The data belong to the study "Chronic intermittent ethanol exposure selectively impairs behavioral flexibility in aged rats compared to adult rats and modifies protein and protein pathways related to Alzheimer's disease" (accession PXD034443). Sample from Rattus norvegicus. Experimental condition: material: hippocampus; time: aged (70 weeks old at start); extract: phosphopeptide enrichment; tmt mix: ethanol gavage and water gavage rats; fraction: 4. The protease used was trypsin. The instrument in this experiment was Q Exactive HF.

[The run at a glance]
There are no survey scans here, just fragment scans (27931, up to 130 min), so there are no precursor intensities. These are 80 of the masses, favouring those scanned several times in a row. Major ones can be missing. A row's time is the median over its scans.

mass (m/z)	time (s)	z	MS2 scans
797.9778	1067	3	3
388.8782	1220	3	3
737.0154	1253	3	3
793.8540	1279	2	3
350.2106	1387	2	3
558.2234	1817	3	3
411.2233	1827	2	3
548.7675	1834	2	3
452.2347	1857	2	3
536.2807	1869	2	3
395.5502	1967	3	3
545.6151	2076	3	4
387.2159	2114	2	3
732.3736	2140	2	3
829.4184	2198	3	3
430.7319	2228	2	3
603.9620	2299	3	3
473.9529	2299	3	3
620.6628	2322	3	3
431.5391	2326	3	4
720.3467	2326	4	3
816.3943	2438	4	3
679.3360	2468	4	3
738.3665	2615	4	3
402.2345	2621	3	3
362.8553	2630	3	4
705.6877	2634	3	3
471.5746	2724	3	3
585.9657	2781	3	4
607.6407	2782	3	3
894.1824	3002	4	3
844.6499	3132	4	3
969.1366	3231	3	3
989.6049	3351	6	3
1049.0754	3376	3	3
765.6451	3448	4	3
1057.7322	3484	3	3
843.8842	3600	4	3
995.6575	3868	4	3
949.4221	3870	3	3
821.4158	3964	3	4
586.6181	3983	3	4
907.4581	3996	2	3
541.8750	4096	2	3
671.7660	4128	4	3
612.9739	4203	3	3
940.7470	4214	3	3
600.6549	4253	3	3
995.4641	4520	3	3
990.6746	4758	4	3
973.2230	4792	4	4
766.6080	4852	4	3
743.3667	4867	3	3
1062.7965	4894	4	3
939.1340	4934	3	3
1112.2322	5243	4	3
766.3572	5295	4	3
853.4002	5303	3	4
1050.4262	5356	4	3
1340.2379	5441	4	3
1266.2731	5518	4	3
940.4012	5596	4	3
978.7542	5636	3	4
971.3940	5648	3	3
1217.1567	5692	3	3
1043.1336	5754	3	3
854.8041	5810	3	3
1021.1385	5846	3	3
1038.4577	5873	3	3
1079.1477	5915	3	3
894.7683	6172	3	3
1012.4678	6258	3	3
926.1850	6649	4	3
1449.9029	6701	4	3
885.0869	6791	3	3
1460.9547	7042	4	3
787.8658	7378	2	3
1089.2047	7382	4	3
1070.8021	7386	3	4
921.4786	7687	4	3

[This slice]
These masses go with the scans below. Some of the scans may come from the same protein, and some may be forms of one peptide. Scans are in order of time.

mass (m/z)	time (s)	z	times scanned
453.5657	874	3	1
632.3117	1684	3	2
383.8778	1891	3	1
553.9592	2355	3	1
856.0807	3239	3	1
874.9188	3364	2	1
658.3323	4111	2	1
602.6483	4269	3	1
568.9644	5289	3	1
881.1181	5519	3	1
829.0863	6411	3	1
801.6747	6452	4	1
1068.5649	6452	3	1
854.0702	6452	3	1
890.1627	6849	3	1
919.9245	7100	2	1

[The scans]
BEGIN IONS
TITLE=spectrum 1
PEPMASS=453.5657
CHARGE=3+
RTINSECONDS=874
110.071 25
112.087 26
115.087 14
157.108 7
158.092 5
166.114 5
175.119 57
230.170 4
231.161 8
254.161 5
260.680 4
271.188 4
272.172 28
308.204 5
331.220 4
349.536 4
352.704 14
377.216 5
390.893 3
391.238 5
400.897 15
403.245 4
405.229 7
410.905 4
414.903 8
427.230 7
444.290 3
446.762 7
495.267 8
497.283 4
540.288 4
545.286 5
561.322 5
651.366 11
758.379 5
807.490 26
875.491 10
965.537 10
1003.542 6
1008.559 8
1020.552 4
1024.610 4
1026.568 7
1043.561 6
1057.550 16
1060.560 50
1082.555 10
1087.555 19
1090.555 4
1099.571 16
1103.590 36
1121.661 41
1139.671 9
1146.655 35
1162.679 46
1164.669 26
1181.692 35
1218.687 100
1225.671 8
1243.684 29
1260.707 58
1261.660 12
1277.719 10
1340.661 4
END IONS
Ion assignments: 175.119 y1 +R | 331.220 y2 +R | 166.114 y2++ | 231.161 b1++ +(tmtpro)-R | 157.108 y1-H2O | 158.092 y1-NH3 | 540.288 y4-NH3 | 352.704 b4-H3PO4++ | 112.087 immonium R-NH3
Sequence: (tmtpro)-RSSS(ph)PERR, 45% or (tmtpro)-RS(ph)SSPERR, 30% or (tmtpro)-RSS(ph)SPERR, 15%
Protein: Glucocorticoid-induced transcript 1 protein (Glcci1, A0A0G2JU60)

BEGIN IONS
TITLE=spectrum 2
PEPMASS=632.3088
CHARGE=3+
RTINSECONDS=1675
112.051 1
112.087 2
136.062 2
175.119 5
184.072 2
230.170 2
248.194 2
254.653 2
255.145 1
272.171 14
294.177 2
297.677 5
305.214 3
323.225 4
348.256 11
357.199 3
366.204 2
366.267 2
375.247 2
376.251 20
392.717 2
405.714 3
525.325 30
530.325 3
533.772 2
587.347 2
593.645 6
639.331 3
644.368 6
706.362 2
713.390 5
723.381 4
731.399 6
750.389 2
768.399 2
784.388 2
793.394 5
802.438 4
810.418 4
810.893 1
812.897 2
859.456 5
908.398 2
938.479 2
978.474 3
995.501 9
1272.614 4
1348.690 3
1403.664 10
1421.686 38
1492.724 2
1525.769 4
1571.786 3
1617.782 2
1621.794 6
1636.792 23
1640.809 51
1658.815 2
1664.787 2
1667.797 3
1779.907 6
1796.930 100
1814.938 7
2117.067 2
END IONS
Ion assignments: 175.119 y1 +R | 272.171 y2 +P | 525.325 y4 +PR | 908.398 y7 +SES(ph) | 376.251 b1 +(tmtpro)-A | 530.325 b3 +PG | 587.347 b4 +G | 644.368 b5 +G | 731.399 b6 +S | 802.438 b7 +A | 859.456 b8 +G | 255.145 y2-NH3 | 254.653 y4-NH3++ | 297.677 y5-H3PO4++ | 810.418 y7-H3PO4 | 405.714 y7-H3PO4++ | 938.479 y8-H3PO4 | 995.501 y9-H3PO4 | 533.772 y10-H3PO4++ | 1421.686 y15-H3PO4 | 713.390 b6-H2O | 1272.614 b12-H3PO4 | 1525.769 b14-H3PO4 | 348.256 a1 | 112.087 immonium R-NH3 | 305.214 tag ion
Sequence: (tmtpro)-APGGGSAGQSES(ph)PRPR, 98%
Protein: E3 ubiquitin-protein ligase RNF217 (Rnf217, D4ABK2)

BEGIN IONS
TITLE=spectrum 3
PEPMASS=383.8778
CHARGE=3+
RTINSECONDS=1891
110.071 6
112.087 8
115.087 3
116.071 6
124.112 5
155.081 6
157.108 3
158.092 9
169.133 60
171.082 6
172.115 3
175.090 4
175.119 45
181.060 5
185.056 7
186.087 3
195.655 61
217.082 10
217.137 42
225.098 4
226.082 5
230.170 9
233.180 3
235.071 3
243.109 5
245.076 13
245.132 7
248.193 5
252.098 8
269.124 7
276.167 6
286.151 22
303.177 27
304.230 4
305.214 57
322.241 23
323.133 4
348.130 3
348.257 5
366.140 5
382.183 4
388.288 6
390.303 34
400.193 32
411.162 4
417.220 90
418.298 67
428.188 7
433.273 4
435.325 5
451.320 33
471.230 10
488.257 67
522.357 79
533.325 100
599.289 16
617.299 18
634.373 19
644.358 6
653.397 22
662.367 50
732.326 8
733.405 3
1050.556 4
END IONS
Ion assignments: 175.119 y1 +R | 303.177 y2 +Q | 417.220 y3 +N | 488.257 y4 +A | 617.299 y5 +E | 732.326 y6 +D | 418.298 b1 +(tmtpro)-I | 533.325 b2 +D | 662.367 b3 +E | 733.405 b4 +A | 157.108 y1-H2O | 158.092 y1-NH3 | 286.151 y2-NH3 | 400.193 y3-NH3 | 471.230 y4-NH3 | 599.289 y5-H2O | 644.358 b3-H2O | 390.303 a1 | 634.373 a3 | 186.087 internal AN | 217.082 internal DE-CO | 243.109 internal NQ | 245.076 internal DE | 112.087 immonium R-NH3 | 305.214 tag ion
Sequence: (tmtpro)-IDEANQR, 99%
Protein: Synaptosomal-associated protein 25 (Snap25, P60881)

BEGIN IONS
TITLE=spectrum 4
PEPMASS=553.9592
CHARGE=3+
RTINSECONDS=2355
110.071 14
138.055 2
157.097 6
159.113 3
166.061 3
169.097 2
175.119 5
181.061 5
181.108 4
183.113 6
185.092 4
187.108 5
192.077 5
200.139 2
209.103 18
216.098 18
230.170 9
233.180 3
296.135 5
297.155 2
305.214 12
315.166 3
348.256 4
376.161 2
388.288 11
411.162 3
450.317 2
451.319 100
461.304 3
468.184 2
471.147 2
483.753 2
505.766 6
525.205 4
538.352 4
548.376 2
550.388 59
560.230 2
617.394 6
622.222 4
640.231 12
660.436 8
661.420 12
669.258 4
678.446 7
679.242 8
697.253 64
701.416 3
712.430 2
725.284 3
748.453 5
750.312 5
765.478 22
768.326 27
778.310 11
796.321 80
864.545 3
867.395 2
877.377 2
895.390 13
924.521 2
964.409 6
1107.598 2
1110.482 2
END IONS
Ion assignments: 451.319 y1 +K(tmtpro) | 550.388 y2 +V | 678.446 y3 +Q | 765.478 y4 +S | 864.545 y5 +V | 209.103 b2 +AH | 296.135 b3 +S | 411.162 b4 +D | 468.184 b5 +G | 525.205 b6 +G | 640.231 b7 +D | 697.253 b8 +G | 796.321 b9 +V | 895.390 b10 +V | 1110.482 b12 +SQ | 660.436 y3-H2O | 661.420 y3-NH3 | 748.453 y4-NH3 | 622.222 b7-H2O | 679.242 b8-H2O | 778.310 b9-H2O | 877.377 b10-H2O | 964.409 b11-H2O | 181.108 a2 | 669.258 a8 | 768.326 a9 | 867.395 a10 | 157.097 internal GV | 159.113 internal VS-CO | 169.097 internal VS-H2O | 187.108 internal VS | 216.098 internal SQ | 297.155 internal VSQ-H2O | 315.166 internal VSQ | 110.071 immonium H | 305.214 tag ion
Sequence: AHSDGGDGVVSQVK(tmtpro), 99%
Protein: Contactin-1 (Cntn1, Q63198)

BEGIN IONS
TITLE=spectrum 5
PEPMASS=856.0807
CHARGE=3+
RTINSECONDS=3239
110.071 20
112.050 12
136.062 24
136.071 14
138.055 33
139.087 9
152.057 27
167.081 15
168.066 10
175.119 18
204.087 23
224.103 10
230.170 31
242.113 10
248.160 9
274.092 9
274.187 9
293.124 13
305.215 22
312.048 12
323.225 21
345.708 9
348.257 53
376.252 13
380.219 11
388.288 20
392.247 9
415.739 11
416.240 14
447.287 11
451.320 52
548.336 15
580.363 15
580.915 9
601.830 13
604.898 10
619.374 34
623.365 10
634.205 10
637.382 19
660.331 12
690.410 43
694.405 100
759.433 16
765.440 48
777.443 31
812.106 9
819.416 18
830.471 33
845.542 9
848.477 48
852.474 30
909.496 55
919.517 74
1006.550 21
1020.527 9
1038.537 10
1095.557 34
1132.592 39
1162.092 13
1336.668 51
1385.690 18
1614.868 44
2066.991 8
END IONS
Ion assignments: 451.320 y1 +K(tmtpro) | 580.363 y2 +E | 637.382 y3 +G | 694.405 y4 +G | 765.440 y5 +A | 852.474 y6 +S | 909.496 y7 +G | 1038.537 y8 +E | 1095.557 y9 +G | 1336.668 y12 +PGS | 376.252 b1 +(tmtpro)-A | 447.287 b2 +A | 548.336 b3 +T | 619.374 b4 +A | 690.410 b5 +A | 777.443 b6 +S | 848.477 b7 +A | 919.517 b8 +A | 1006.550 b9 +S | 1020.527 y8-H2O | 759.433 b6-H2O | 830.471 b7-H2O | 1132.592 b11-H3PO4 | 348.257 a1 | 224.103 internal PGS-H2O | 242.113 internal PGS | 305.215 tag ion
Sequence: (tmtpro)-AATAASAASGS(ph)PGSGEGSAGGEK(tmtpro), 98%
Protein: Transcription intermediary factor 1-beta (Trim28, O08629)

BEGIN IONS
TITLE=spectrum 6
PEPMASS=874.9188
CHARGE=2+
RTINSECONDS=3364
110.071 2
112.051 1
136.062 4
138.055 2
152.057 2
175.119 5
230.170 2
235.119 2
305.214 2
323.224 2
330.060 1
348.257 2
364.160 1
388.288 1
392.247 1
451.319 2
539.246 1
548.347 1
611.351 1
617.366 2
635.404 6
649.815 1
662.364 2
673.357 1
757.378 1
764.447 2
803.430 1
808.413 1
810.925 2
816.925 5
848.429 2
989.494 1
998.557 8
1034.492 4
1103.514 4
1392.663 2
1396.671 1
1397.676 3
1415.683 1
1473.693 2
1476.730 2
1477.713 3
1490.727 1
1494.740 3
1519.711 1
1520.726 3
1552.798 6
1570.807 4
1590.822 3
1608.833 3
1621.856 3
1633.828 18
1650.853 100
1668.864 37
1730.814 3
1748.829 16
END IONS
Ion assignments: 175.119 y1 +R | 662.364 y6 | 848.429 y8 +GE | 1034.492 y10 +GE | 392.247 b1 +(tmtpro)-S | 548.347 b2 +R | 1103.514 y11-H3PO4 | 617.366 b3-H3PO4 | 803.430 b5-H3PO4 | 989.494 b7-H3PO4 | 673.357 b11-H3PO4++ | 1476.730 b12-H3PO4 | 1748.829 parent | 305.214 tag ion
Sequence: (tmtpro)-SRS(ph)GEGEVSGLMR, 90%
Protein: Transcription intermediary factor 1-beta (Trim28, O08629)

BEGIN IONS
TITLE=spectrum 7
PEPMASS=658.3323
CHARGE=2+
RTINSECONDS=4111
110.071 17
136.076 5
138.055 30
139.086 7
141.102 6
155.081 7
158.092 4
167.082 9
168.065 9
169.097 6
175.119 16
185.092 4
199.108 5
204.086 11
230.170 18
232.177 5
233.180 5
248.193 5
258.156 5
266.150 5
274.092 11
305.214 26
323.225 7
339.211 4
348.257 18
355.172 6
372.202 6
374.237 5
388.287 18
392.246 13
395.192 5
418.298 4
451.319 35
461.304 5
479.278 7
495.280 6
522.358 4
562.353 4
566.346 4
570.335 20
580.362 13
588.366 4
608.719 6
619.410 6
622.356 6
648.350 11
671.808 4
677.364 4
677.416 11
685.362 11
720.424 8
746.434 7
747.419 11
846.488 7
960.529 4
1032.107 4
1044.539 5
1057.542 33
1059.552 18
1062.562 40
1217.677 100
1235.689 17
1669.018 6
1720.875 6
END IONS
Ion assignments: 175.119 y1 +R | 418.298 b1 +(tmtpro)-I | 648.350 b3 +DD | 747.419 b4 +V | 846.488 b5 +V | 960.529 b6 +N | 158.092 y1-NH3 | 258.156 y2-H3PO4 | 372.202 y3-H3PO4 | 570.335 y5-H3PO4 | 685.362 y6-H3PO4 | 305.214 tag ion
Sequence: (tmtpro)-IDDVVNT(ph)R, 90%
Protein: T-complex protein 1 subunit delta (Cct4, Q7TPB1)

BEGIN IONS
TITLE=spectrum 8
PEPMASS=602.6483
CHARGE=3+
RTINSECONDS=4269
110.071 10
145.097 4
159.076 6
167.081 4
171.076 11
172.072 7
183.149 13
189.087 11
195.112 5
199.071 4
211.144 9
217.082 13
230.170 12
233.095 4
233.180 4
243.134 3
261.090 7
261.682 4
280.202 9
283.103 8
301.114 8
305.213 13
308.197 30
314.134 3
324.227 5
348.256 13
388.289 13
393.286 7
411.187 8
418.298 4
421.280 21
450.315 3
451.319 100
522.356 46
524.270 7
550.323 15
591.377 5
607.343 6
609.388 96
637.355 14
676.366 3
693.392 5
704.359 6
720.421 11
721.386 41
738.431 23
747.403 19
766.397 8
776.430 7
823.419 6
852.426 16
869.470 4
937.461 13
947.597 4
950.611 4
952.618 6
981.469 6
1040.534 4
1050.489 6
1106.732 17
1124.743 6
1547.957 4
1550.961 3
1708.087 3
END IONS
Ion assignments: 451.319 y1 +K(tmtpro) | 522.356 y2 +A | 261.682 y2++ | 609.388 y3 +S | 738.431 y4 +E | 869.470 y5 +M | 1040.534 y7 +GN | 217.082 b2 +TD | 314.134 b3 +P | 411.187 b4 +P | 524.270 b5 +I | 637.355 b6 +I | 766.397 b7 +E | 823.419 b8 +G | 937.461 b9 +N | 591.377 y3-H2O | 720.421 y4-H2O | 199.071 b2-H2O | 1050.489 b10-H2O | 189.087 a2 | 159.076 internal SA | 172.072 internal GN | 183.149 internal PI-CO | 195.112 internal PP | 211.144 internal PI | 233.095 internal ME-CO | 243.134 internal IE | 261.090 internal ME | 283.103 internal EGN-H2O | 301.114 internal EGN | 308.197 internal PPI | 324.227 internal PII | 421.280 internal PPII | 550.323 internal PPIIE | 607.343 internal PPIIEG | 305.213 tag ion
Sequence: TDPPIIEGNMESAK(tmtpro), 99%
Protein: Contactin-1 (Cntn1, Q63198)

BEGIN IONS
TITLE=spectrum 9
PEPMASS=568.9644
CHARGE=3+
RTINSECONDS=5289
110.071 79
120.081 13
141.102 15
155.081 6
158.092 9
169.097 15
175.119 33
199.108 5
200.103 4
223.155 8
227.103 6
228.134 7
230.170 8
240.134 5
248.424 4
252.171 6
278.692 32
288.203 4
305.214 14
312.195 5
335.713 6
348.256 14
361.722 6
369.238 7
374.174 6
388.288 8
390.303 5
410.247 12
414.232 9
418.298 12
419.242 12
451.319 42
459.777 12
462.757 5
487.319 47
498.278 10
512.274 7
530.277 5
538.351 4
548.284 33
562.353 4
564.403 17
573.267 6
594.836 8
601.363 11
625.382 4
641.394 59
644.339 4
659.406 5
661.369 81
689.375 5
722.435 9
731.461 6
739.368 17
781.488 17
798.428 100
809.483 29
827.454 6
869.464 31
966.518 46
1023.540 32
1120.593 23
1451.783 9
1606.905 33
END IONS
Ion assignments: 175.119 y1 +R | 288.203 y2 +L | 419.242 y3 +M | 548.284 y4 +E | 661.369 y5 +L | 798.428 y6 +H | 869.464 y7 +A | 966.518 y8 +P | 1023.540 y9 +G | 512.274 y9++ | 1120.593 y10 +P | 418.298 b1 +(tmtpro)-L | 739.368 b4 +S(ph)PG | 158.092 y1-NH3 | 530.277 y4-H2O | 644.339 y5-NH3 | 487.319 b2-H3PO4 | 641.394 b4-H3PO4 | 809.483 b6-H3PO4 | 594.836 b9-H3PO4++ | 390.303 a1 | 141.102 internal PA-CO | 155.081 internal PG | 169.097 internal PA | 374.174 internal LEM | 110.071 immonium H | 305.214 tag ion
Sequence: (tmtpro)-LS(ph)PGPAHLEMLR, 99%
Protein: Adhesion G protein-coupled receptor A1 (Adgra1, A0ABK0LBU6)

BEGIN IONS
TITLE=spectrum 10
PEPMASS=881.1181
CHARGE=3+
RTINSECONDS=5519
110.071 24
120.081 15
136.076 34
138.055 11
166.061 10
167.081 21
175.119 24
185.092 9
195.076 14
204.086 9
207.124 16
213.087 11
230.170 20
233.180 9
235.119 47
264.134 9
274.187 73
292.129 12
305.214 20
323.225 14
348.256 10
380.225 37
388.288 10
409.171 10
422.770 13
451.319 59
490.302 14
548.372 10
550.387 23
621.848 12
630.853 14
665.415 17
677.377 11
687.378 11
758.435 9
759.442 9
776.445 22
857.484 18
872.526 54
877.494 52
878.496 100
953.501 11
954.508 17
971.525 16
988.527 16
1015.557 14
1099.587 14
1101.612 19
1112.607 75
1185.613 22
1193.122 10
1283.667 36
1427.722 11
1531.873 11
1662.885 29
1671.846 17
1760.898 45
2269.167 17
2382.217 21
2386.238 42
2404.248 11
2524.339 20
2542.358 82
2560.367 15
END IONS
Ion assignments: 175.119 y1 +R | 274.187 y2 +V | 687.378 y6 | 857.484 y8 +GL | 971.525 y9 +N | 1099.587 y10 +Q | 1283.667 y12 +PS | 1427.722 y14 +GS | 1671.846 y16 +PF | 954.508 y9-NH3 | 759.442 b4-H3PO4 | 380.225 b4-H3PO4++ | 872.526 b5-H3PO4 | 630.853 b9-H3PO4++ | 292.129 internal FGS | 120.081 immonium F | 305.214 tag ion
Sequence: (tmtpro)-RTQS(ph)LPFGSPSQNGLLQGDVR, 90% or (tmtpro)-RT(ph)QSLPFGSPSQNGLLQGDVR, 5%
Protein: Adhesion G protein-coupled receptor A1 (Adgra1, A0ABK0LBU6)

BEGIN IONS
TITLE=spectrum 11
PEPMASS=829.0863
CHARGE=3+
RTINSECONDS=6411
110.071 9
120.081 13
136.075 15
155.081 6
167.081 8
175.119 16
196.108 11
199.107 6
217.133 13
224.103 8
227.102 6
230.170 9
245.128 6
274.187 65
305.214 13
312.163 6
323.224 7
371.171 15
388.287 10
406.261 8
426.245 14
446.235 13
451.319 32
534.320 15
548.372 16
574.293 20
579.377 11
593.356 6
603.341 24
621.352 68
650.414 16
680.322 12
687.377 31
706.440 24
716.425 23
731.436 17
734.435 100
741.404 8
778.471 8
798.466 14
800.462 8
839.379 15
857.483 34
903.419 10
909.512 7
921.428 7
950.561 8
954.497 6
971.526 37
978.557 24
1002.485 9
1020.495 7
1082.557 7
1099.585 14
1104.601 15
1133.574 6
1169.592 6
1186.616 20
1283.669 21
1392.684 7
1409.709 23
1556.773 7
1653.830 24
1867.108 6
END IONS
Relative to scan 10, the neutral mass is about 156.10 Da lighter. Shared peaks include scan 10's y1, y2, y6, y8, y9, y10 and y12.
Ion assignments: 175.119 y1 +R | 274.187 y2 +V | 446.235 y4 +GD | 574.293 y5 +Q | 687.377 y6 +L | 800.462 y7 +L | 857.483 y8 +G | 971.526 y9 +N | 1099.585 y10 +Q | 1186.616 y11 +S | 1283.669 y12 +P | 406.261 b1 +(tmtpro)-T | 534.320 b2 +Q | 621.352 b3 +S | 734.435 b4 +L | 978.557 b6 +PF | 954.497 y9-NH3 | 1082.557 y10-NH3 | 1169.592 y11-NH3 | 1409.709 y14-H3PO4 | 1556.773 y15-H3PO4 | 1653.830 y16-H3PO4 | 603.341 b3-H2O | 716.425 b4-H2O | 1104.601 b8-H3PO4 | 593.356 a3 | 706.440 a4 | 950.561 a6 | 217.133 internal PF-CO | 245.128 internal PF | 120.081 immonium F | 305.214 tag ion
Sequence: (tmtpro)-TQSLPFGS(ph)PSQNGLLQGDVR, 99%
Protein: Adhesion G protein-coupled receptor A1 (Adgra1, A0ABK0LBU6)

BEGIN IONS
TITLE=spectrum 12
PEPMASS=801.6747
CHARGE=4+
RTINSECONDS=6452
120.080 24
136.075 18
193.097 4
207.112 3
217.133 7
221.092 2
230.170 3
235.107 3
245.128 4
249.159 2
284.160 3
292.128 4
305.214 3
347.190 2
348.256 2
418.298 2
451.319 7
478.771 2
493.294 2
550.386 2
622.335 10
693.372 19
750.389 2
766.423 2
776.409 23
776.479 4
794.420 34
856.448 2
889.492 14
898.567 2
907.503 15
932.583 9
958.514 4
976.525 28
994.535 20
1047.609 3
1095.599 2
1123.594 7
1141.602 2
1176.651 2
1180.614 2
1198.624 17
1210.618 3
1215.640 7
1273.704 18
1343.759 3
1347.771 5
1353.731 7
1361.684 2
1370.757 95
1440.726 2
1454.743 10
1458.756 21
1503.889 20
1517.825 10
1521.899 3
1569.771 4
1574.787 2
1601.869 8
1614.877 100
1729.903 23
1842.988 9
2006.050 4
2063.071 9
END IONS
Ion assignments: 451.319 y1 +K(tmtpro) | 550.386 y2 +V | 776.479 y4 +PE | 932.583 y5 +R | 1047.609 y6 +D | 1176.651 y7 +E | 1273.704 y8 +P | 1370.757 y9 +P | 1517.825 y10 +F | 1614.877 y11 +P | 1729.903 y12 +D | 1842.988 y13 +L | 2006.050 y14 +Y | 2063.071 y15 +G | 493.294 b2 +(tmtpro)-ST | 622.335 b3 +E | 693.372 b4 +A | 794.420 b5 +T | 907.503 b6 +L | 994.535 b7 +S | 1141.602 b8 +F | 1198.624 b9 +G | 1361.684 b10 +Y | 1353.731 y9-NH3 | 856.448 y12-H2O++ | 776.409 b5-H2O | 889.492 b6-H2O | 976.525 b7-H2O | 1123.594 b8-H2O | 1180.614 b9-H2O | 766.423 a5 | 193.097 internal GY-CO | 207.112 internal SF-CO | 217.133 internal PF-CO | 221.092 internal GY | 235.107 internal SF | 245.128 internal PF | 292.128 internal SFG | 120.080 immonium F | 136.075 immonium Y | 305.214 tag ion
Sequence: (tmtpro)-STEATLSFGYLDPFPPEDRPEVK(tmtpro), 99%
Protein: Contactin-1 (Cntn1, Q63198)

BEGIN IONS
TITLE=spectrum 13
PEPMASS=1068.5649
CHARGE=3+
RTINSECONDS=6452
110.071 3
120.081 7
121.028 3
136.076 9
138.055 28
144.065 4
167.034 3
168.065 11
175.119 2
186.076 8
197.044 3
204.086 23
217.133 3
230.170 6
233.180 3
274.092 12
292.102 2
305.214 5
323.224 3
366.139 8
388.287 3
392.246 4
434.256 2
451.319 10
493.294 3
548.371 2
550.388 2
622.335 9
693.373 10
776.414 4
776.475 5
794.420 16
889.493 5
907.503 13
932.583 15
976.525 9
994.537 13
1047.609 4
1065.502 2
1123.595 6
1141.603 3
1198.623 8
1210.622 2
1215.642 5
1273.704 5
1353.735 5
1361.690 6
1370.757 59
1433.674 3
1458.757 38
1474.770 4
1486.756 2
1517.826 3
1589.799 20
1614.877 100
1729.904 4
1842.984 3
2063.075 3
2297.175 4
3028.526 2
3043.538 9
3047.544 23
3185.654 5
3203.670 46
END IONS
Same neutral mass as scan 12, in a different charge state and at about the same time. Recurring here: scan 12's y6, y8, y9, y10, y11, y12, y13 and y15.
Ion assignments: 451.319 y1 +K(tmtpro) | 550.388 y2 +V | 776.475 y4 +PE | 932.583 y5 +R | 1047.609 y6 +D | 1273.704 y8 +PE | 1370.757 y9 +P | 1517.826 y10 +F | 1614.877 y11 +P | 1729.904 y12 +D | 1842.984 y13 +L | 2063.075 y15 +GY | 2297.175 y17 +SF | 392.246 b1 +(tmtpro)-S | 493.294 b2 +T | 622.335 b3 +E | 693.373 b4 +A | 794.420 b5 +T | 907.503 b6 +L | 994.537 b7 +S | 1141.603 b8 +F | 1198.623 b9 +G | 1361.690 b10 +Y | 1474.770 b11 +L | 1589.799 b12 +D | 1353.735 y9-NH3 | 776.414 b5-H2O | 889.493 b6-H2O | 976.525 b7-H2O | 1123.595 b8-H2O | 3203.670 parent | 120.081 immonium F | 136.076 immonium Y | 305.214 tag ion
Sequence: (tmtpro)-STEATLSFGYLDPFPPEDRPEVK(tmtpro), 99%
Protein: Contactin-1 (Cntn1, Q63198)

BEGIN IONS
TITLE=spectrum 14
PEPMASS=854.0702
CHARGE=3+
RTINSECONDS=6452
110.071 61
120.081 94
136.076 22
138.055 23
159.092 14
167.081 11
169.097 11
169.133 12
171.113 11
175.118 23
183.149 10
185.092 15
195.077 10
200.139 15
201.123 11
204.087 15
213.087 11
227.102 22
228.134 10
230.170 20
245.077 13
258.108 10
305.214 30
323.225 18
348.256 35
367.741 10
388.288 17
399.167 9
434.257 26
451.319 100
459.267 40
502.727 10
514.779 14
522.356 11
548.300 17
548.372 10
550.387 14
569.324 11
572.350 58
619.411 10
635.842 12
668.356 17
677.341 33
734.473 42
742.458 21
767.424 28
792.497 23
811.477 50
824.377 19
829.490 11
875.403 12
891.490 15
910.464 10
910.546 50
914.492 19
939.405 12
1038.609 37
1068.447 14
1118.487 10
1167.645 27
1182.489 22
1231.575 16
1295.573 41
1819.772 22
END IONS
Ion assignments: 175.118 y1 +R | 459.267 y4 +GNL | 572.350 y5 +I | 742.458 y7 +GI | 434.257 b1 +(tmtpro)-E | 548.300 b2 +N | 677.341 b3 +E | 824.377 b4 +M(ox) | 939.405 b5 +D | 1068.447 b6 +E | 1182.489 b7 +N | 1295.573 b8 +L | 811.477 y8-H3PO4 | 910.546 y9-H3PO4 | 1038.609 y10-H3PO4 | 1167.645 y11-H3PO4 | 875.403 b5-CH4SO | 1118.487 b7-CH4SO | 1231.575 b8-CH4SO | 305.214 tag ion
Sequence: (tmtpro)-ENEM(ox)DENLEQVS(ph)GIIGNLR, 99%
Protein: Synaptosomal-associated protein 25 (Snap25, P60881)

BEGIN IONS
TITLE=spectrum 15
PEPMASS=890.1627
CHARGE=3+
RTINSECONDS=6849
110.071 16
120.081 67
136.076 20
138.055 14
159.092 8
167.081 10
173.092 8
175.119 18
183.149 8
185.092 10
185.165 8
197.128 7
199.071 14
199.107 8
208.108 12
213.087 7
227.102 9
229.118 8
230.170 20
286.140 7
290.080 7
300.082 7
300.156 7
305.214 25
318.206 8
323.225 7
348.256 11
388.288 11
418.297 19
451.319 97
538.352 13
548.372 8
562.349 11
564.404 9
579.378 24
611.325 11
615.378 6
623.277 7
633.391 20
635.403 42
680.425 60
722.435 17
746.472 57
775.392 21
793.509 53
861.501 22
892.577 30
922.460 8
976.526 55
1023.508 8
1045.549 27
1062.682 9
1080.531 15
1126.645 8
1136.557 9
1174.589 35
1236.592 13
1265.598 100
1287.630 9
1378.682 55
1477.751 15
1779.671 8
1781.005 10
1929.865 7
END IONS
Ion assignments: 451.319 y1 +K(tmtpro) | 579.378 y2 +Q | 680.425 y3 +T | 793.509 y4 +L | 892.577 y5 +V | 1062.682 y7 +GL | 418.297 b1 +(tmtpro)-L | 633.391 b4 +GGT | 746.472 b5 +I | 861.501 b6 +D | 976.526 b7 +D | 1136.557 b8 +C(cam) | 1265.598 b9 +E | 1378.682 b10 +L | 1477.751 b11 +V | 562.349 y2-NH3 | 615.378 b4-H2O | 229.118 internal ID | 286.140 internal VEG | 290.080 internal C(cam)E | 300.156 internal EGL | 305.214 tag ion
Sequence: (tmtpro)-LGGTIDDC(cam)ELVEGLVLTQK(tmtpro), 99%
Protein: T-complex protein 1 subunit delta (Cct4, Q7TPB1)

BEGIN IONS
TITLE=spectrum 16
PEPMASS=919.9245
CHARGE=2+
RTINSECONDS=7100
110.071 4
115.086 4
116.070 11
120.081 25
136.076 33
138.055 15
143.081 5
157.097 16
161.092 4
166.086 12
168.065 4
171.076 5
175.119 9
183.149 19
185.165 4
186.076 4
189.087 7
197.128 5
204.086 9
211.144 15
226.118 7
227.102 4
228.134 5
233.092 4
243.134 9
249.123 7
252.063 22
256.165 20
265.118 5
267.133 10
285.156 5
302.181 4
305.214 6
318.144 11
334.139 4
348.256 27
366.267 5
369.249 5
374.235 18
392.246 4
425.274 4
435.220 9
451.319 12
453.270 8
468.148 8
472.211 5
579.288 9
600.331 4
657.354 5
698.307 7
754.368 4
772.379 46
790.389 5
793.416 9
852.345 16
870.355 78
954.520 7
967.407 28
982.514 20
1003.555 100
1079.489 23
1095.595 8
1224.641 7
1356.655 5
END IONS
Ion assignments: 166.086 y1 +F | 267.133 y2 +T | 472.211 b1 +(tmtpro)-S(ph) | 698.307 b3 +PE | 870.355 b5 +GD | 967.407 b6 +P | 249.123 y2-H2O | 600.331 b3-H3PO4 | 657.354 b4-H3PO4 | 772.379 b5-H3PO4 | 852.345 b5-H2O | 982.514 b7-H3PO4 | 1095.595 b8-H3PO4 | 1224.641 b9-H3PO4 | 453.270 internal PLLE | 120.081 immonium F | 136.076 immonium Y | 305.214 tag ion
Sequence: (tmtpro)-S(ph)PEGDPLLEYSTF, 99%
Protein: Protein AF1q (Mllt11, Q5M971)

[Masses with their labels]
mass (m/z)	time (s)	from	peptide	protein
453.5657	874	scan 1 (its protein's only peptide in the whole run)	(tmtpro)-RSSS(ph)PERR (site uncertain)	Glcci1 (rests on one peptide)
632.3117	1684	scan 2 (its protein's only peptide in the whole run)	(tmtpro)-APGGGSAGQSES(ph)PRPR	Rnf217 (rests on one peptide)
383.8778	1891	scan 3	(tmtpro)-IDEANQR	Snap25
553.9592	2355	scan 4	AHSDGGDGVVSQVK(tmtpro)	Cntn1
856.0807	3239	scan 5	(tmtpro)-AATAASAASGS(ph)PGSGEGSAGGEK(tmtpro)	Trim28
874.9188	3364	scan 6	(tmtpro)-SRS(ph)GEGEVSGLMR	Trim28
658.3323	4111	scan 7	(tmtpro)-IDDVVNT(ph)R	Cct4
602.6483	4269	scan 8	TDPPIIEGNMESAK(tmtpro)	Cntn1
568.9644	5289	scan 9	(tmtpro)-LS(ph)PGPAHLEMLR	Adgra1
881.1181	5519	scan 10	(tmtpro)-RTQS(ph)LPFGSPSQNGLLQGDVR (site uncertain)	Adgra1
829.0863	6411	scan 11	(tmtpro)-TQSLPFGS(ph)PSQNGLLQGDVR	Adgra1
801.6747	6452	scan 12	(tmtpro)-STEATLSFGYLDPFPPEDRPEVK(tmtpro)	Cntn1
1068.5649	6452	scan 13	(tmtpro)-STEATLSFGYLDPFPPEDRPEVK(tmtpro)	Cntn1
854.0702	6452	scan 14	(tmtpro)-ENEM(ox)DENLEQVS(ph)GIIGNLR	Snap25
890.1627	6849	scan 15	(tmtpro)-LGGTIDDC(cam)ELVEGLVLTQK(tmtpro)	Cct4
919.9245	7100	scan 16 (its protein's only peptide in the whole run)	(tmtpro)-S(ph)PEGDPLLEYSTF	Mllt11 (rests on one peptide)

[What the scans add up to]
- Scans 3 and 14: 2 peptides of Synaptosomal-associated protein 25 (Snap25, P60881). These scans cover residues 143-161 and 192-198 of its 206 residues.
- Scans 4, 8, 12 and 13: 3 peptides of Contactin-1 (Cntn1, Q63198). These scans cover residues 125-147, 656-669 and 980-993 of its 1021 residues.
- Scans 5 and 6: 2 peptides of Transcription intermediary factor 1-beta (Trim28, O08629). These scans cover residues 14-36 and 472-484 of its 835 residues.
- Scans 7 and 15: 2 peptides of T-complex protein 1 subunit delta (Cct4, Q7TPB1). These scans cover residues 214-232 and 532-539 of its 539 residues.
- Scans 9, 10 and 11: 3 peptides of Adhesion G protein-coupled receptor A1 (Adgra1, A0ABK0LBU6). These scans cover residues 551-583 of its 607 residues.